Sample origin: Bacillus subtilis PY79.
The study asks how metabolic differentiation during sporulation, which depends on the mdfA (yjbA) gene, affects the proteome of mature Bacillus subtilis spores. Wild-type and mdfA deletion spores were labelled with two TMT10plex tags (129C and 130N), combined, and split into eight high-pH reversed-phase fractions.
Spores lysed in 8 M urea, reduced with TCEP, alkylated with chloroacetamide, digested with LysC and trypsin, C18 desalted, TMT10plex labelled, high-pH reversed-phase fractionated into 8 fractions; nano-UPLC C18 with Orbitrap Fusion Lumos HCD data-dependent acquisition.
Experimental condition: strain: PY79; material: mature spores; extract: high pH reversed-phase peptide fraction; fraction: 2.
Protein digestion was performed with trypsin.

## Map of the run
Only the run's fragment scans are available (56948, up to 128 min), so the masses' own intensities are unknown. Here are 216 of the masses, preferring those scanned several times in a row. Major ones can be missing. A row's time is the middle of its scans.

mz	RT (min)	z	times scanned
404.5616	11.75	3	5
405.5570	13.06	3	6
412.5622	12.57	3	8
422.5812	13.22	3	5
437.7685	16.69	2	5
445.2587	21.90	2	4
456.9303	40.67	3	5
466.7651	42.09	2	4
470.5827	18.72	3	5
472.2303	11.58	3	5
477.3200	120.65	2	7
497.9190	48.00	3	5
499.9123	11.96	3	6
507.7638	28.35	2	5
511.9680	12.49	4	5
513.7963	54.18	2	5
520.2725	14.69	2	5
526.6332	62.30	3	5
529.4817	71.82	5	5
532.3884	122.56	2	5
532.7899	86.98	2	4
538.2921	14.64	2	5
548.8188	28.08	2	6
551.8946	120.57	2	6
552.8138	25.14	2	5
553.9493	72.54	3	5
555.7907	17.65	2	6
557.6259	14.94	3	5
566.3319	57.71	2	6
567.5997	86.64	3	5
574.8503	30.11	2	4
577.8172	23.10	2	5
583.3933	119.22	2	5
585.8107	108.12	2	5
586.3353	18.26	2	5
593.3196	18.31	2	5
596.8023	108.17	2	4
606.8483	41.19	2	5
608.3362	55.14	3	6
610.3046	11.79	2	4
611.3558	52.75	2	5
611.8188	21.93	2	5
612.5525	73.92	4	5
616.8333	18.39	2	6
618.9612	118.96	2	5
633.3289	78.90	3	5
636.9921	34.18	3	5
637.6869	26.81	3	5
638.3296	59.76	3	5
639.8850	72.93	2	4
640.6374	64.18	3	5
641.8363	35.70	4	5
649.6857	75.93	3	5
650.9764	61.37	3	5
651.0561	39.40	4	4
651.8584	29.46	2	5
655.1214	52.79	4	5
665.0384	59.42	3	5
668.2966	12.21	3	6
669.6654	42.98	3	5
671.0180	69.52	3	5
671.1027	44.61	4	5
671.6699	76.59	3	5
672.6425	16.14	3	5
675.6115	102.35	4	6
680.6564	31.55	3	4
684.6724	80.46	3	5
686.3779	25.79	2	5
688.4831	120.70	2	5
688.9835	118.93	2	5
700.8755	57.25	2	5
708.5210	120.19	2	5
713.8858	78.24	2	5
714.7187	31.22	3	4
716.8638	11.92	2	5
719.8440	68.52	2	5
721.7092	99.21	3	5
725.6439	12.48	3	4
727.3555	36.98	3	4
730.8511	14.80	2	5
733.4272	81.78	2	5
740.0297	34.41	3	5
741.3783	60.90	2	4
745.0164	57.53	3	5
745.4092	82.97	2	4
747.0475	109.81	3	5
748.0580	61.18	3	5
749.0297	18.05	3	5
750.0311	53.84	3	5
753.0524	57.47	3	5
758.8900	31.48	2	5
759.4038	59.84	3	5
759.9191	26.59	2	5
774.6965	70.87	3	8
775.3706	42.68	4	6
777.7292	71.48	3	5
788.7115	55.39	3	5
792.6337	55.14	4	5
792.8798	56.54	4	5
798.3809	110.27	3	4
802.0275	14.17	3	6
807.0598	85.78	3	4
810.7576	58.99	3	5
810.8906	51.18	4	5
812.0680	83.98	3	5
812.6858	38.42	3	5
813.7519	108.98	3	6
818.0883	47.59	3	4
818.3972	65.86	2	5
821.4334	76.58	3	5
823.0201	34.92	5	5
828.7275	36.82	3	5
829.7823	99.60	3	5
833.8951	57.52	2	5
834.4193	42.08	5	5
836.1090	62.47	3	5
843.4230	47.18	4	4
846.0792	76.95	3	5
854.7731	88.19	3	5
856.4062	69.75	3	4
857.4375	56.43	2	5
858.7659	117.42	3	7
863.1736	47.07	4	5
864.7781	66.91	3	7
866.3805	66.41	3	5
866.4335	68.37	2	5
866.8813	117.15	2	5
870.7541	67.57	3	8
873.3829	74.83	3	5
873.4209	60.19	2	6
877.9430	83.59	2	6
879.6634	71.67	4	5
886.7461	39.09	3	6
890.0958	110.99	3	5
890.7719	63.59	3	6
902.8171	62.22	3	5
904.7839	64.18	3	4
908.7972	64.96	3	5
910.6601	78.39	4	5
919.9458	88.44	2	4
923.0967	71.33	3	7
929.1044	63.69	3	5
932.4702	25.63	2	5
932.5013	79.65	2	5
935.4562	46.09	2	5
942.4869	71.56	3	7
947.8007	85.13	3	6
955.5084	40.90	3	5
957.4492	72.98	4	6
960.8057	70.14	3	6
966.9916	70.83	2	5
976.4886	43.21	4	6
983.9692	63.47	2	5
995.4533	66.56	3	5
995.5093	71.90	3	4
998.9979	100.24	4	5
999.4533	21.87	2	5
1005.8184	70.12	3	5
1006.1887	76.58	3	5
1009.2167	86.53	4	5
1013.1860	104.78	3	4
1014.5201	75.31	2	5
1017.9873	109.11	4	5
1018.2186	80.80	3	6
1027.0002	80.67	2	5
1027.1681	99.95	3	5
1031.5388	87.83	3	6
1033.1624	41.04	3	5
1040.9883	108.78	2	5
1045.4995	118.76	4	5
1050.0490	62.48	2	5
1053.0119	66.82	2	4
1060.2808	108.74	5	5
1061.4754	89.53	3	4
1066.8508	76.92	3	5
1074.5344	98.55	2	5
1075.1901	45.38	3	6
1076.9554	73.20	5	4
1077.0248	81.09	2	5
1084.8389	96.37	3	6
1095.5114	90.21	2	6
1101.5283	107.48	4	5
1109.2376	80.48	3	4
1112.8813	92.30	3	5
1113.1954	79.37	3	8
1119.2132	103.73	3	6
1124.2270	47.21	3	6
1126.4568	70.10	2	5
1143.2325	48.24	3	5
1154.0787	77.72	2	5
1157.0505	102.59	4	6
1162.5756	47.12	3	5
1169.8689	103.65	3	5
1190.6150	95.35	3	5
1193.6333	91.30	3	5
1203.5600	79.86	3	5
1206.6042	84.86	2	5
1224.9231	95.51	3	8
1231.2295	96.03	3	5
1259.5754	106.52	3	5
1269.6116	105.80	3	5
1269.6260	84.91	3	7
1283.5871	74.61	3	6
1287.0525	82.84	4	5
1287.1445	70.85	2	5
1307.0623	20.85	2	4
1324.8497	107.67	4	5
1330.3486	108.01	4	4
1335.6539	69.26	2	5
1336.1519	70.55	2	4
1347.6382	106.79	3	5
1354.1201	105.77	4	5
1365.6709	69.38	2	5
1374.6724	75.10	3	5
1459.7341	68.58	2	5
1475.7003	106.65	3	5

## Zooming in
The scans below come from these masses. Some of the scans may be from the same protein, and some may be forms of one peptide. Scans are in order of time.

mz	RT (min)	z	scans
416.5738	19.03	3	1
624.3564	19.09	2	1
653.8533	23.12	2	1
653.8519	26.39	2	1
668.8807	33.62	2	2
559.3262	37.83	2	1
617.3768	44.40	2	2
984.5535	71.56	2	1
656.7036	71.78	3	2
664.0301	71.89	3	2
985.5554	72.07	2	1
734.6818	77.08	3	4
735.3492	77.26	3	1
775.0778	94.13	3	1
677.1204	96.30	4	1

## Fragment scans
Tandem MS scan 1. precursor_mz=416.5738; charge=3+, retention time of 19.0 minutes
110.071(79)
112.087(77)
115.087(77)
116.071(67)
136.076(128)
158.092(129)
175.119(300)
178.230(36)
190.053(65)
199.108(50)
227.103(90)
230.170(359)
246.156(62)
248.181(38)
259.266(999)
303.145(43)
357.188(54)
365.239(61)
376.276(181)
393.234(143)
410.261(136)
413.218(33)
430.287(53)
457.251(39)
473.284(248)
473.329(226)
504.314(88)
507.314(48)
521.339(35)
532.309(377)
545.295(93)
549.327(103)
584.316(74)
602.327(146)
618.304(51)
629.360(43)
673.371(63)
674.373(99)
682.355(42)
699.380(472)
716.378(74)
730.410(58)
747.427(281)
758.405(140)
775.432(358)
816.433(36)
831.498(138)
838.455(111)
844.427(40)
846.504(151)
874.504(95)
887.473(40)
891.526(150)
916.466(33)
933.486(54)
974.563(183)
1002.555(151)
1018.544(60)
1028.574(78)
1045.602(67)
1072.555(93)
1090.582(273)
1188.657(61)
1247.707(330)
Assignment: [+229.1629]-YRPEVQAR
Confidence: 0.99
Protein: scyllo-inositol 2-dehydrogenase (NADP(+)) IolW (iolW, O32223)
Explained peaks:
ion	m/z
y1	175.119
y2	246.156
y4	473.284
y5	602.327
y6	699.380
b1	393.234
b4	775.432
b5	874.504
b6	1002.555
y1-NH3	158.092
y3-NH3	357.188
y5-H2O	584.316
y6-NH3	682.355
y7-NH3	838.455
b2-NH3	532.309
b3-NH3	629.360
b4-NH3	758.405
a1	365.239
a2	521.339
a5	846.504
a6	974.563
p	1247.707
immonium R-NH3	112.087
immonium Y	136.076
cleaved tag	230.170

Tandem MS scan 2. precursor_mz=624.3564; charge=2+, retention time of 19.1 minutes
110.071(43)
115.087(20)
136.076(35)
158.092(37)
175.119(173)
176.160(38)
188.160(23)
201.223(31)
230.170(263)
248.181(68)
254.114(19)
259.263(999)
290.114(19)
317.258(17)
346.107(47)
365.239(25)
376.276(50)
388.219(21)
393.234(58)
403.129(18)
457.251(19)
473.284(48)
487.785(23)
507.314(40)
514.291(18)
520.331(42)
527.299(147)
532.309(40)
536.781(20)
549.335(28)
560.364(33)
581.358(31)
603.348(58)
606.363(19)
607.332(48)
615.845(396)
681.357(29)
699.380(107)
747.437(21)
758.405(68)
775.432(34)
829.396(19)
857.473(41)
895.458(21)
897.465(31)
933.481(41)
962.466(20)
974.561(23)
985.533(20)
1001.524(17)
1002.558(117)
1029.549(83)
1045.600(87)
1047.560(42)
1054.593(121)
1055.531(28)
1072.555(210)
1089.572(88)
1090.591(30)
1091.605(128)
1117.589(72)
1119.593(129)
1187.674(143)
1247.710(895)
Same neutral mass as scan 1, at another charge and at about the same time. Recurring here: scan 1's b1, b4, b6, y1, y4 and y6.
Assignment: [+229.1629]-YRPEVQAR
Confidence: 0.99
Protein: scyllo-inositol 2-dehydrogenase (NADP(+)) IolW (iolW, O32223)
Explained peaks:
ion	m/z
y1	175.119
y4	473.284
y6	699.380
b1	393.234
b2	549.335
b4	775.432
b4²⁺	388.219
b6	1002.558
y1-NH3	158.092
b2-NH3	532.309
b4-NH3	758.405
b5-NH3	857.473
b6-NH3	985.533
a1	365.239
a4	747.437
a6	974.561
p-NH3²⁺	615.845
p	1247.710
immonium Y	136.076
cleaved tag	230.170

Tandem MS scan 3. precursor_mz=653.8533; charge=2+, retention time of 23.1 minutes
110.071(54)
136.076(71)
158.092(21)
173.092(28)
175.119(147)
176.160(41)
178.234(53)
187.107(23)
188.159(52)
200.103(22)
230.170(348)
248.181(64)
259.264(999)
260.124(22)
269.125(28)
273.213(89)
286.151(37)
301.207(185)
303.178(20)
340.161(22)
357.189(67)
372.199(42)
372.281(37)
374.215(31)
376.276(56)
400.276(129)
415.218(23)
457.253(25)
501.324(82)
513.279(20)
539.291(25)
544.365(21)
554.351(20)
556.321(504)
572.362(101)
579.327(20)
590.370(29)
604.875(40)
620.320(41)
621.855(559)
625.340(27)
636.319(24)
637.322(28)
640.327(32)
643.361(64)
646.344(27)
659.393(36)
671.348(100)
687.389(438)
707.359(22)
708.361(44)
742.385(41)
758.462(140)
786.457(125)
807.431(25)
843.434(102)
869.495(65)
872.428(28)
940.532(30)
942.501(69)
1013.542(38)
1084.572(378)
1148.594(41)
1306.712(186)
Assignment: [+229.1629]-AVTAN[+0.9840]VM[+15.9949]AQR
Confidence: 0.99
Protein: scyllo-inositol 2-dehydrogenase (NADP(+)) IolW (iolW, O32223)
Explained peaks:
ion	m/z
y1	175.119
y2	303.178
y3	374.215
y5	620.320
b1	301.207
b2	400.276
b3	501.324
b4	572.362
b5	687.389
b6	786.457
y1-NH3	158.092
y2-NH3	286.151
y3-NH3	357.189
y4-CH4SO	457.253
y5-CH4SO	556.321
y6-CH4SO	671.348
y7-CH4SO	742.385
y8-CH4SO	843.434
y9-CH4SO	942.501
b4-H2O	554.351
b7-CH4SO	869.495
b8-CH4SO	940.532
a1	273.213
a2	372.281
a4	544.365
a5	659.393
a6	758.462
p-CH4SO²⁺	621.855
cleaved tag	230.170

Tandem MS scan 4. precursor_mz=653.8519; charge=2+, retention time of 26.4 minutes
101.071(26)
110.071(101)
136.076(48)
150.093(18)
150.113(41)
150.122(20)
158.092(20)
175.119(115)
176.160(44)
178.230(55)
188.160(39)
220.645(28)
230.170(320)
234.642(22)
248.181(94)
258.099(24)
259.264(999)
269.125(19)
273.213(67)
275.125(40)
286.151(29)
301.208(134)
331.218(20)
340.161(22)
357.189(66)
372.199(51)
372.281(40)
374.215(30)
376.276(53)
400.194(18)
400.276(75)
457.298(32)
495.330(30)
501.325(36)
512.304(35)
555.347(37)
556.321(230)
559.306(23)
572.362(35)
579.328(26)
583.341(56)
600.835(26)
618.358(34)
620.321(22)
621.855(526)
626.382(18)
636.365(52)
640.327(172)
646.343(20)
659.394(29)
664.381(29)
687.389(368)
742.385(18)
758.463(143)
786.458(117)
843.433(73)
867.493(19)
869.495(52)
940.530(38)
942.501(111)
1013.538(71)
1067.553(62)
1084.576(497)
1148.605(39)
Same precursor as scan 3, but 3 min later. The peaks in common include that scan's b2, b3, b4, b5, b6, y1, y3 and y5.
Assignment: [+229.1629]-AVTAN[+0.9840]VM[+15.9949]AQR
Confidence: 0.99
Protein: scyllo-inositol 2-dehydrogenase (NADP(+)) IolW (iolW, O32223)
Explained peaks:
ion	m/z
y1	175.119
y3	374.215
y5	620.321
b1	301.208
b2	400.276
b3	501.325
b4	572.362
b5	687.389
b6	786.458
y1-NH3	158.092
y2-NH3	286.151
y3-NH3	357.189
y5-CH4SO	556.321
y7-CH4SO	742.385
y8-CH4SO	843.433
y9-CH4SO	942.501
b7-CH4SO	869.495
b8-CH4SO	940.530
a1	273.213
a2	372.281
a5	659.394
a6	758.463
p-CH4SO²⁺	621.855
immonium Q	101.071
cleaved tag	230.170

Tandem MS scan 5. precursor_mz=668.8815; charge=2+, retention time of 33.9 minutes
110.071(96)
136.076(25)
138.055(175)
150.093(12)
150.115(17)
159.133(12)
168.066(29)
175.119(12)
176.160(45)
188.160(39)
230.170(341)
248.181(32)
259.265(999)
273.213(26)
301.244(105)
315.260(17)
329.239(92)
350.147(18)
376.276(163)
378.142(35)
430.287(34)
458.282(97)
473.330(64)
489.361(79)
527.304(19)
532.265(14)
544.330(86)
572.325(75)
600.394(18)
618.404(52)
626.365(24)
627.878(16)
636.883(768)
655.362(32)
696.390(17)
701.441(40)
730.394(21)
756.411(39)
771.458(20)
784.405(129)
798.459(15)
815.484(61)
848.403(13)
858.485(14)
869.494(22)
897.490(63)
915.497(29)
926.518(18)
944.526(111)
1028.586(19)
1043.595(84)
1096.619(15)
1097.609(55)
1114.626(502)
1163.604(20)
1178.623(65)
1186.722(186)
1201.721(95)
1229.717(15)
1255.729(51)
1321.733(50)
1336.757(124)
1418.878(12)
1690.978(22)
Assignment: [+229.1629]-VENM[+15.9949]EIK[+229.1629]
Confidence: 0.90
Protein: Uncharacterized RNA methyltransferase YfjO (yfjO, O31545)
Explained peaks:
ion	m/z
y1	376.276
y2	489.361
y3	618.404
b1	329.239
b2	458.282
b3	572.325
b5	848.403
y3-H2O	600.394
y4-CH4SO	701.441
y5-CH4SO	815.484
y6-CH4SO	944.526
b4-CH4SO	655.362
b5-CH4SO	784.405
b6-CH4SO	897.490
a1	301.244
a2	430.287
a3	544.330
p-CH4SO²⁺	636.883
p	1336.757
cleaved tag	230.170

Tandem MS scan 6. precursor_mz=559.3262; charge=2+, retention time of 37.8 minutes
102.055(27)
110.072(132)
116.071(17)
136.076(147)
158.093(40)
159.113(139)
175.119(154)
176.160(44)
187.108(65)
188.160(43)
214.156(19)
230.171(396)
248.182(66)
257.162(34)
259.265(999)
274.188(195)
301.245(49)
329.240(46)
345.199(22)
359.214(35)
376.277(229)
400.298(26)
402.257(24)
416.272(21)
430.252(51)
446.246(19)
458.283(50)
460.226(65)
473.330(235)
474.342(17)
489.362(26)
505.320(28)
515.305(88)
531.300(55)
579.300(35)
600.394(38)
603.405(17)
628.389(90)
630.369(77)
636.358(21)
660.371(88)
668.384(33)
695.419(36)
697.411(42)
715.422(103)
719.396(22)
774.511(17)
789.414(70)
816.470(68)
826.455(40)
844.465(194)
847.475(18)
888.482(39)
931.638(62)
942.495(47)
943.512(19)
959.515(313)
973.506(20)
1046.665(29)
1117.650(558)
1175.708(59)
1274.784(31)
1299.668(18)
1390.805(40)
Assignment: [+229.1629]-VEGISEVR
Confidence: 0.99
Protein: DNA topoisomerase 4 subunit A (parC, Q45066)
Explained peaks:
ion	m/z
y1	175.119
y2	274.188
y6	660.371
y7	789.414
b1	329.240
b2	458.283
b3	515.305
b4	628.389
b5	715.422
b6	844.465
y1-NH3	158.093
y2-NH3	257.162
b5-H2O	697.411
b6-H2O	826.455
a1	301.245
a4	600.394
a6	816.470
p	1117.650
immonium E	102.055
cleaved tag	230.171

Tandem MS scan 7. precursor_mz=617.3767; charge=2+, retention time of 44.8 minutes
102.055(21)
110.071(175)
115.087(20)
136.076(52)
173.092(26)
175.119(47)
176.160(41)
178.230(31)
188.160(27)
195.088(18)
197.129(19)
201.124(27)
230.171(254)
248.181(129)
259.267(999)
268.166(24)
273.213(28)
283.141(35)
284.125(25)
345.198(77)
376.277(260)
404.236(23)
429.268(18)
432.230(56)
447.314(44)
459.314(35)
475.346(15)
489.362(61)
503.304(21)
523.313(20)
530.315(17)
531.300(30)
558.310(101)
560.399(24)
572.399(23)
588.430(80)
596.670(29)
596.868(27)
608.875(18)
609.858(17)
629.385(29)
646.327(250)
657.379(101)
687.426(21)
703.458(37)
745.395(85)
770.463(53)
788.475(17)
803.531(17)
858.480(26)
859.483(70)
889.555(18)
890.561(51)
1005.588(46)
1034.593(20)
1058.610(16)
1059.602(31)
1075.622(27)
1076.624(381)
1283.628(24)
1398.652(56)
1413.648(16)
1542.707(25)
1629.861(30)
Assignment: [+229.1629]-DSVDVIK[+229.1629]
Confidence: 0.99
Protein: Putative carbonic anhydrase YtiB (ytiB, O34872)
Explained peaks:
ion	m/z
y1	376.277
y2	489.362
y3	588.430
y4	703.458
y6	889.555
b1	345.198
b2	432.230
b3	531.300
b4	646.327
b5	745.395
b6	858.480
a2	404.236
a3	503.304
cleaved tag	230.171

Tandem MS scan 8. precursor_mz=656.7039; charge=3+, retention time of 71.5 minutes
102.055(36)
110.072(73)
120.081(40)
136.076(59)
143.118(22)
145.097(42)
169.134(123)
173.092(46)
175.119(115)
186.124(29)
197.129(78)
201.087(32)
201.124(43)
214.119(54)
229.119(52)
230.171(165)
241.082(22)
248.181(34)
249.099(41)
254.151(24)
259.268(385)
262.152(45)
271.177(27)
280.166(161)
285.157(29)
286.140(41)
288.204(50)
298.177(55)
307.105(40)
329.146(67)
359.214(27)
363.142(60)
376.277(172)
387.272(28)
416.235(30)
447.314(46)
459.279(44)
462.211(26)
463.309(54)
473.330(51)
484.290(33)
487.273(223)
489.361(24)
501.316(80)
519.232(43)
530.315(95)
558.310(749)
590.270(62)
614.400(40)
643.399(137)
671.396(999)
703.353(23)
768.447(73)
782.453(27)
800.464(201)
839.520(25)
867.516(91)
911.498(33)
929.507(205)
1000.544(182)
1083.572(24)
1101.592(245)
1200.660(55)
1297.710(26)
Assignment: [+229.1629]-EGAALPVTAEEGINVIR
Confidence: 0.99
Protein: scyllo-inositol 2-dehydrogenase (NADP(+)) IolW (iolW, O32223)
Explained peaks:
ion	m/z
y1	175.119
y2	288.204
y3	387.272
y4	501.316
y5	614.400
y7	800.464
y8	929.507
y9	1000.544
y10	1101.592
y11	1200.660
y12	1297.710
b1	359.214
b2	416.235
b3	487.273
b4	558.310
b5	671.396
b6	768.447
b7	867.516
y2-NH3	271.177
y4-NH3	484.290
y7-H2O	782.453
y8-H2O	911.498
y10-H2O	1083.572
a3	459.279
a4	530.315
a5	643.399
a7	839.520
int TA-CO	145.097
int PV-CO	169.134
int TA	173.092
int NV-CO	186.124
int PV	197.129
int AE	201.087
int VT	201.124
int NV	214.119
int PVT-H2O	280.166
int GIN	285.157
int PVT	298.177
immonium E	102.055
cleaved tag	230.171

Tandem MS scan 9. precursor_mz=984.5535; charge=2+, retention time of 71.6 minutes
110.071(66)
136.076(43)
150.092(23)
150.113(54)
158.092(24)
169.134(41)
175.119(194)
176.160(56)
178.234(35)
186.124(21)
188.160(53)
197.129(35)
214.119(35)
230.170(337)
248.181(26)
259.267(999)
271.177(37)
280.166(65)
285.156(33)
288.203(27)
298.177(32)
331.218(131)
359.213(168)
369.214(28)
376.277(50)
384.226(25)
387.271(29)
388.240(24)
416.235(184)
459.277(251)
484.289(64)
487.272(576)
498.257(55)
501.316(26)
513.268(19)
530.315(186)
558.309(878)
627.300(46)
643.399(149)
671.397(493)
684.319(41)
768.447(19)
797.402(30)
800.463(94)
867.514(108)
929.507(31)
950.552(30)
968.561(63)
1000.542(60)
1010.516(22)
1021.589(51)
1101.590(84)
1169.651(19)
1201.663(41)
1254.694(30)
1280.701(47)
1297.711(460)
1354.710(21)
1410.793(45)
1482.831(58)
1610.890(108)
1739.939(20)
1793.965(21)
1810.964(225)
Same neutral mass as scan 8, in a different charge state and at about the same time. The peaks in common include scan 8's y2, y3, y4, y7, y8, y9, y10 and y12.
Assignment: [+229.1629]-EGAALPVTAEEGINVIR
Confidence: 0.99
Protein: scyllo-inositol 2-dehydrogenase (NADP(+)) IolW (iolW, O32223)
Explained peaks:
ion	m/z
y1	175.119
y2	288.203
y3	387.271
y4	501.316
y7	800.463
y8	929.507
y9	1000.542
y10	1101.590
y12	1297.711
y13	1410.793
b1	359.213
b2	416.235
b3	487.272
b4	558.309
b5	671.397
b6	768.447
b7	867.514
b8	968.561
b12	1354.710
y1-NH3	158.092
y2-NH3	271.177
y4-NH3	484.289
b8-H2O	950.552
b9-H2O	1021.589
a1	331.218
a2	388.240
a3	459.277
a4	530.315
a5	643.399
int PV-CO	169.134
int NV-CO	186.124
int PV	197.129
int NV	214.119
int PVT-H2O	280.166
int GIN	285.156
int PVT	298.177
int PVTA	369.214
int GINV	384.226
int PVTAE	498.257
int PVTAEE	627.300
cleaved tag	230.170

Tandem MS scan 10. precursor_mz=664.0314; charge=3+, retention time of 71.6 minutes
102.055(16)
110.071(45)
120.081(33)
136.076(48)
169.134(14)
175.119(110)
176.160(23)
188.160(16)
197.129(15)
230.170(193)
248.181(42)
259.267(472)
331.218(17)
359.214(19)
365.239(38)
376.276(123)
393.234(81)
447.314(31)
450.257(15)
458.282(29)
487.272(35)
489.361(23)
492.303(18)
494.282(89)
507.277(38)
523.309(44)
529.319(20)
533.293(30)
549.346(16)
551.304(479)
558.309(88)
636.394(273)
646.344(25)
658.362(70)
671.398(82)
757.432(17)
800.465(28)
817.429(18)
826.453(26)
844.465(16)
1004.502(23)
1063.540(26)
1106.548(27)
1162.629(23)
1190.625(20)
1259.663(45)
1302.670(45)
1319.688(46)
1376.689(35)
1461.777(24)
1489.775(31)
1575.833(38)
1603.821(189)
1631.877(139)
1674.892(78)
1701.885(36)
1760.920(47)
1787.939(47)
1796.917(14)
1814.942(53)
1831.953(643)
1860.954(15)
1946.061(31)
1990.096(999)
Relative to scan 9, this peptide measures about 21.98 Da heavier. Recurring here: that scan's b1, b3, b4, b5, y1 and y7. Shifted by that mass: scan 9's b12 to 1376.689.
Assignment: [+229.1629]-EGAALPVTAEEGINVIR + a sodium ion in place of a proton (+21.982 Da) (site open)
Confidence: 0.90
Protein: scyllo-inositol 2-dehydrogenase (NADP(+)) IolW (iolW, O32223)
Explained peaks:
ion	m/z
y1	175.119
y7	800.465
y16	1631.877
b1	359.214
b3	487.272
b4	558.309
b5	671.398
b10	1190.625
b12	1376.689
b13	1489.775
b14	1603.821
y10-NH3	1106.548
y12-NH3	1302.670
a1	331.218
a10	1162.629
a13	1461.777
a14	1575.833
p-NH3³⁺	658.362
immonium E	102.055
cleaved tag	230.170

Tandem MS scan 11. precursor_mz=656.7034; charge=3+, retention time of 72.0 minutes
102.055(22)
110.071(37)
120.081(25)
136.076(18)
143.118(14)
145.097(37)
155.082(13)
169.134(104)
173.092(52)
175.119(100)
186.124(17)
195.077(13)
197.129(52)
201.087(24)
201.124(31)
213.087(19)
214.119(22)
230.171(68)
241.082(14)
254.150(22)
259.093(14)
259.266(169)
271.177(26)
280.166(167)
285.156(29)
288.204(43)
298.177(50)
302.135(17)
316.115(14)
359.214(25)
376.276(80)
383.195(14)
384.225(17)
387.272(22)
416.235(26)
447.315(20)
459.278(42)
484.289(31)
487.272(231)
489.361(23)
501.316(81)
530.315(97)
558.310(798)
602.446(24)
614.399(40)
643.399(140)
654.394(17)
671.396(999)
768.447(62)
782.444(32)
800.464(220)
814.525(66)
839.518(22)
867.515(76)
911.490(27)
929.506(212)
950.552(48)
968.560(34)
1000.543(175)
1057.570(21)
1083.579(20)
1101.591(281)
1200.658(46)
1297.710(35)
Same precursor as scan 8. The peaks in common include that scan's y4, y5, y7, y8, y9, y10, y11 and y12.
Assignment: [+229.1629]-EGAALPVTAEEGINVIR
Confidence: 0.99
Protein: scyllo-inositol 2-dehydrogenase (NADP(+)) IolW (iolW, O32223)
Explained peaks:
ion	m/z
y1	175.119
y2	288.204
y3	387.272
y4	501.316
y5	614.399
y7	800.464
y8	929.506
y9	1000.543
y10	1101.591
y11	1200.658
y12	1297.710
b1	359.214
b2	416.235
b3	487.272
b4	558.310
b5	671.396
b6	768.447
b7	867.515
b8	968.560
y2-NH3	271.177
y4-NH3	484.289
y6-NH3	654.394
y8-H2O	911.490
y10-H2O	1083.579
b8-H2O	950.552
a3	459.278
a4	530.315
a5	643.399
a7	839.518
int TA-CO	145.097
int TA-H2O	155.082
int PV-CO	169.134
int TA	173.092
int NV-CO	186.124
int PV	197.129
int AE	201.087
int VT	201.124
int NV	214.119
int EE-H2O	241.082
int EE	259.093
int PVT-H2O	280.166
int GIN	285.156
int PVT	298.177
int TAE	302.135
int EEG	316.115
int GINV	384.225
immonium E	102.055
cleaved tag	230.171

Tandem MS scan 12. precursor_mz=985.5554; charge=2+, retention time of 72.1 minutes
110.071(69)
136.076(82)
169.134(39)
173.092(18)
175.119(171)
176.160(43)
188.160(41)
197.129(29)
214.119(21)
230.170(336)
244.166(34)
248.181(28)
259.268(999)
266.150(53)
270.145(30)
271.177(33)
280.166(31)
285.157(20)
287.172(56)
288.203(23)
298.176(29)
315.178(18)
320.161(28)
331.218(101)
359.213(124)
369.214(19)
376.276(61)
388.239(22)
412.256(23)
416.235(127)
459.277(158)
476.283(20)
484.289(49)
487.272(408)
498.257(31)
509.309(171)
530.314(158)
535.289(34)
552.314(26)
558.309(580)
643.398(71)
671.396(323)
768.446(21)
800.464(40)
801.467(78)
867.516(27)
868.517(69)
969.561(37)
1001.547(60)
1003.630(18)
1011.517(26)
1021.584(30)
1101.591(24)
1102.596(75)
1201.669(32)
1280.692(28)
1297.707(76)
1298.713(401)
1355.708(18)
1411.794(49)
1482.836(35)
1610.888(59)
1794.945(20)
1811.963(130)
Assignment: [+229.1629]-EGAALPVTAEEGINVIR with an M+2 precursor
Confidence: 0.98
Protein: scyllo-inositol 2-dehydrogenase (NADP(+)) IolW (iolW, O32223)
Explained peaks:
ion	m/z
y1	175.119
y2	288.203
y7	800.464
y10	1101.591
b1	359.213
b2	416.235
b3	487.272
b4	558.309
b5	671.396
b6	768.446
b7	867.516
y2-NH3	271.177
y4-NH3	484.289
y12-NH3	1280.692
b9-H2O	1021.584
a1	331.218
a2	388.239
a3	459.277
a4	530.314
a5	643.398
int PVT-H2O	280.166
int GIN	285.157
int PVT	298.176
int PVTA	369.214
int PVTAE	498.257
cleaved tag	230.170
y7 13C	801.467
b7 13C	868.517
y10 13C	1102.596

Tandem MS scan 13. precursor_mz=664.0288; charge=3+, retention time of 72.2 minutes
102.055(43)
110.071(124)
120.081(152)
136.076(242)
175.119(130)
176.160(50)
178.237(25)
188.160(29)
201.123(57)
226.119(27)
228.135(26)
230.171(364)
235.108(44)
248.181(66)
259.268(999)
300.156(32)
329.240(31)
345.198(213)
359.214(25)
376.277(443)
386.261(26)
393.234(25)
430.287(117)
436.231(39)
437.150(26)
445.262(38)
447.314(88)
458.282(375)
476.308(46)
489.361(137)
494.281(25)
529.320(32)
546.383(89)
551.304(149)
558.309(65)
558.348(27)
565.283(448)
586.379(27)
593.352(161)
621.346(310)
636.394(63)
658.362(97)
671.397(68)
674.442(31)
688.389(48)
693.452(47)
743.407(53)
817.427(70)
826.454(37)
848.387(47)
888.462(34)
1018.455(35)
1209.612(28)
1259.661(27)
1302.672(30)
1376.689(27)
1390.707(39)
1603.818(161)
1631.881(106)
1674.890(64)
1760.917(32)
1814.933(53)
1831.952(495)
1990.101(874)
Same neutral mass and time as scan 10, whose b4, b5, b12, b14 and y16 recur. So it is probably the same peptide, although on its own this scan gives no match.
Assignment: unknown

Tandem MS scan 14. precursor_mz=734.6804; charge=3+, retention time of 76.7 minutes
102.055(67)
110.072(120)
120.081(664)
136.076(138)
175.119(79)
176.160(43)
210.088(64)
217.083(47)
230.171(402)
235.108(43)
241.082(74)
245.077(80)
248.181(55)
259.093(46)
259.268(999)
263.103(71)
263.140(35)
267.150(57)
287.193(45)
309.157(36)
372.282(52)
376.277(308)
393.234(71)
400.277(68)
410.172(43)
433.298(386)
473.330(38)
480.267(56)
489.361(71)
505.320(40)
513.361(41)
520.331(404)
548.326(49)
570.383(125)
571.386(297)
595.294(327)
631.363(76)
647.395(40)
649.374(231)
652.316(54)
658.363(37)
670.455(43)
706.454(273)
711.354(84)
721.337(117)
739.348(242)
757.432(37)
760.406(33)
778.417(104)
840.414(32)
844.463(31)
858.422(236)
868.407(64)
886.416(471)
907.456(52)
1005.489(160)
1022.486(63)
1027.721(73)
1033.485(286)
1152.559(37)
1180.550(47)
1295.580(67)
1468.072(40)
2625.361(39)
Assignment: [+229.1629]-YSN[+0.9840]GSFFFDEEESGK[+229.1629]
Confidence: 0.99
Protein: DNA topoisomerase 4 subunit A (parC, Q45066)
Explained peaks:
ion	m/z
y1	376.277
y2	433.298
y3	520.331
y4	649.374
y5	778.417
y6	907.456
y7	1022.486
b1	393.234
b2	480.267
b3	595.294
b4	652.316
b5	739.348
b6	886.416
b7	1033.485
b8	1180.550
b9	1295.580
y4-H2O	631.363
y5-H2O	760.406
b5-H2O	721.337
b6-H2O	868.407
a5	711.354
a6	858.422
a7	1005.489
a8	1152.559
int ES	217.083
int SF	235.108
int EE-H2O	241.082
int DE	245.077
int EE	259.093
int FD	263.103
int FFD	410.172
immonium E	102.055
immonium F	120.081
immonium Y	136.076
cleaved tag	230.171

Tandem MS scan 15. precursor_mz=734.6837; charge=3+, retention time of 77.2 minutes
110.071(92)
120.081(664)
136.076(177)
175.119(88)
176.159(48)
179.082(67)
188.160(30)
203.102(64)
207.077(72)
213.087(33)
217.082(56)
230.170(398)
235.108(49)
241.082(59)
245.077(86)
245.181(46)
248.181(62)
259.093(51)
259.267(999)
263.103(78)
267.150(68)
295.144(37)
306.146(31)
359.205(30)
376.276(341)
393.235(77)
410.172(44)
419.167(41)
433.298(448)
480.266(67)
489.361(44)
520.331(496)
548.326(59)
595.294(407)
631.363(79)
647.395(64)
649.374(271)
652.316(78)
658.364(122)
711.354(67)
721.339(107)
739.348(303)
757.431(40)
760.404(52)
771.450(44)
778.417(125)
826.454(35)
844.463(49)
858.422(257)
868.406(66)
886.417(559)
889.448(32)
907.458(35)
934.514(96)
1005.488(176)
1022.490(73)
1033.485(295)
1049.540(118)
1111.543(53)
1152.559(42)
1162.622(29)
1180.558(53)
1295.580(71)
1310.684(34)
The same precursor as scan 14 and at about the same time. Shared peaks include that scan's b9, y1, y2, y3, y4, y5, y6 and y7.
Assignment: [+229.1629]-YSN[+0.9840]GSFFFDEEESGK[+229.1629]
Confidence: 0.99
Protein: DNA topoisomerase 4 subunit A (parC, Q45066)
Explained peaks:
ion	m/z
y1	376.276
y2	433.298
y3	520.331
y4	649.374
y5	778.417
y6	907.458
y7	1022.490
b1	393.235
b2	480.266
b3	595.294
b4	652.316
b5	739.348
b6	886.417
b7	1033.485
b8	1180.558
b9	1295.580
y4-H2O	631.363
y5-H2O	760.404
y6-H2O	889.448
b5-H2O	721.339
b6-H2O	868.406
a5	711.354
a6	858.422
a7	1005.488
a8	1152.559
int ES	217.082
int SF	235.108
int EE-H2O	241.082
int DE	245.077
int EE	259.093
int FD	263.103
int FF-CO	267.150
int FF	295.144
int FFD	410.172
immonium F	120.081
immonium Y	136.076
cleaved tag	230.170

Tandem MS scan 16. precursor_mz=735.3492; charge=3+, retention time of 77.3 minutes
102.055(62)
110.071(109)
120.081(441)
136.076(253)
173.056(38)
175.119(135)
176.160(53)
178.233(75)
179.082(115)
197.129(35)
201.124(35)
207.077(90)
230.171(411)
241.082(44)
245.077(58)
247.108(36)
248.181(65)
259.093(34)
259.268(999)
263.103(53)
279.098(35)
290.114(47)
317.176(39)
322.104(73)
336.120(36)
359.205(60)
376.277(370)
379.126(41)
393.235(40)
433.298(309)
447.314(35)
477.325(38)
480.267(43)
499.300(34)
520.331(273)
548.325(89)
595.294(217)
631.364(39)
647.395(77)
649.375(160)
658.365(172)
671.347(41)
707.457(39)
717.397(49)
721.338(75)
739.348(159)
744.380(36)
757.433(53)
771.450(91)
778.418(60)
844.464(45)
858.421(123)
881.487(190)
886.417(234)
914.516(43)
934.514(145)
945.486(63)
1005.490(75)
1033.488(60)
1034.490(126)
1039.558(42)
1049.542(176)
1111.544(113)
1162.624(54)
Assignment: [+229.1629]-YSN[+0.9840]GSFFFDEEESGK[+229.1629] with an M+2 precursor
Confidence: 0.90
Protein: DNA topoisomerase 4 subunit A (parC, Q45066)
Explained peaks:
ion	m/z
y1	376.277
y2	433.298
y3	520.331
y4	649.375
y5	778.418
b1	393.235
b2	480.267
b3	595.294
b5	739.348
b6	886.417
b7	1033.488
y4-H2O	631.364
b5-H2O	721.338
a6	858.421
a7	1005.490
immonium E	102.055
immonium F	120.081
immonium Y	136.076
cleaved tag	230.171
b7 13C	1034.490

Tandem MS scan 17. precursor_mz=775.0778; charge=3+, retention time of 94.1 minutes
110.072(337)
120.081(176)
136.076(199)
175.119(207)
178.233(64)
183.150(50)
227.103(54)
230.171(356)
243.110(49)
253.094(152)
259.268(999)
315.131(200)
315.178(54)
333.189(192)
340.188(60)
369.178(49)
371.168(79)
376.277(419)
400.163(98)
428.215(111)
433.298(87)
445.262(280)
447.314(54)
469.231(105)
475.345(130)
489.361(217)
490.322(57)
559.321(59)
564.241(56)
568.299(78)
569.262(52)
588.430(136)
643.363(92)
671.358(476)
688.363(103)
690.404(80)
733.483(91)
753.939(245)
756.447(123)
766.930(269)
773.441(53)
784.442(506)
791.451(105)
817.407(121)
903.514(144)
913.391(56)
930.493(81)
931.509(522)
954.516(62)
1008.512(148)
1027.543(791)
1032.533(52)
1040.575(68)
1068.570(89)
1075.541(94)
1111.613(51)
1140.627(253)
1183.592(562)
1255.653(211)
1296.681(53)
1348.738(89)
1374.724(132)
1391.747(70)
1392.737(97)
Assignment: [+229.1629]-SQPELFHDLPLEEVIGDR
Confidence: 0.99
Protein: DNA topoisomerase 4 subunit A (parC, Q45066)
Explained peaks:
ion	m/z
y1	175.119
y5	559.321
y6	688.363
y7	817.407
y8	930.493
y9	1027.543
y10	1140.627
y11	1255.653
b2	445.262
b4	671.358
b5	784.442
b6	931.509
b7	1068.570
b8	1183.592
b9	1296.681
a4	643.363
a5	756.447
a6	903.514
a7	1040.575
int PE	227.103
int HD	253.094
int PEL	340.188
int FHD	400.163
int PLEE	469.231
int PLEEV	568.299
immonium H	110.072
immonium F	120.081
cleaved tag	230.171

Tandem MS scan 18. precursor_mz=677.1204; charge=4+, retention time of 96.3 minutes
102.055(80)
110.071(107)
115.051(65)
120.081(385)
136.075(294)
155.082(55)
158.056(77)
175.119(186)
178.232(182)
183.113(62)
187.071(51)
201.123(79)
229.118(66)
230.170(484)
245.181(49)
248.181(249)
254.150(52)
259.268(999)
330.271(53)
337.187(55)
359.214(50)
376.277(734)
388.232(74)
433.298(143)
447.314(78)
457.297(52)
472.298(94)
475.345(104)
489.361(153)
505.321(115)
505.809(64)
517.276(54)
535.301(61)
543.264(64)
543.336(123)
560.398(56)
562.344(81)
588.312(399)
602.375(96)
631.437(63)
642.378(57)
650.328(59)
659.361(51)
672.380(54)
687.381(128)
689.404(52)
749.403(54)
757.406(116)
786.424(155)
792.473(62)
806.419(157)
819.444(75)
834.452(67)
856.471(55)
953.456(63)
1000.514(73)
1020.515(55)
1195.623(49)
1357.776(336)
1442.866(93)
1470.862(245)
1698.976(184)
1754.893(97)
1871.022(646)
Assignment: [+229.1629]-ELAENVDK[+229.1629]LIDGDFVAEVNR with an M+1 precursor
Confidence: 0.99
Protein: Precorrin-2 dehydrogenase (sirC, O34813)
Explained peaks:
ion	m/z
y1	175.119
y3	388.232
y4	517.276
y5	588.312
y6	687.381
y7	834.452
b1	359.214
b2	472.298
b3	543.336
b4	672.380
b5	786.424
b7	1000.514
b8	1357.776
b9	1470.862
b10²⁺	792.473
b11	1698.976
b13	1871.022
a9	1442.866
immonium E	102.055
immonium F	120.081
cleaved tag	230.170

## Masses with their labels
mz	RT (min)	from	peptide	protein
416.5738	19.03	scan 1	[+229.1629]-YRPEVQAR	iolW
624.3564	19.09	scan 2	[+229.1629]-YRPEVQAR	iolW
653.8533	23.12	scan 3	[+229.1629]-AVTAN[+0.9840]VM[+15.9949]AQR	iolW
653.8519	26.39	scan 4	[+229.1629]-AVTAN[+0.9840]VM[+15.9949]AQR	iolW
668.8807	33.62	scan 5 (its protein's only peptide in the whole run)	[+229.1629]-VENM[+15.9949]EIK[+229.1629]	yfjO (rests on one peptide)
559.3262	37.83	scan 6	[+229.1629]-VEGISEVR	parC
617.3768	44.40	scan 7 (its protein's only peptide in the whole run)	[+229.1629]-DSVDVIK[+229.1629]	ytiB (rests on one peptide)
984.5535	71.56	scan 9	[+229.1629]-EGAALPVTAEEGINVIR	iolW
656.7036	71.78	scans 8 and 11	[+229.1629]-EGAALPVTAEEGINVIR	iolW
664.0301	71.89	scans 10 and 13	[+229.1629]-EGAALPVTAEEGINVIR + a sodium ion in place of a proton (+21.982 Da) (site open)	iolW
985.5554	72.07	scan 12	[+229.1629]-EGAALPVTAEEGINVIR with an M+2 precursor	iolW
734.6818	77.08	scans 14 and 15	[+229.1629]-YSN[+0.9840]GSFFFDEEESGK[+229.1629]	parC
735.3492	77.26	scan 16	[+229.1629]-YSN[+0.9840]GSFFFDEEESGK[+229.1629] with an M+2 precursor	parC
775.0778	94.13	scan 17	[+229.1629]-SQPELFHDLPLEEVIGDR	parC
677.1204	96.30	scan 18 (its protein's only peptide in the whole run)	[+229.1629]-ELAENVDK[+229.1629]LIDGDFVAEVNR with an M+1 precursor	sirC (rests on one peptide)

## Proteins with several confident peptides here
- Scans 1, 2, 3, 4, 8, 9, 10, 11 and 12: 3 peptides of scyllo-inositol 2-dehydrogenase (NADP(+)) IolW (iolW, O32223). These scans cover residues 164-171, 203-212 and 323-339 of its 358 residues.
- Scans 6, 14, 15, 16 and 17: 3 peptides of DNA topoisomerase 4 subunit A (parC, Q45066). These scans cover residues 2-19, 284-291 and 781-795 of its 806 residues.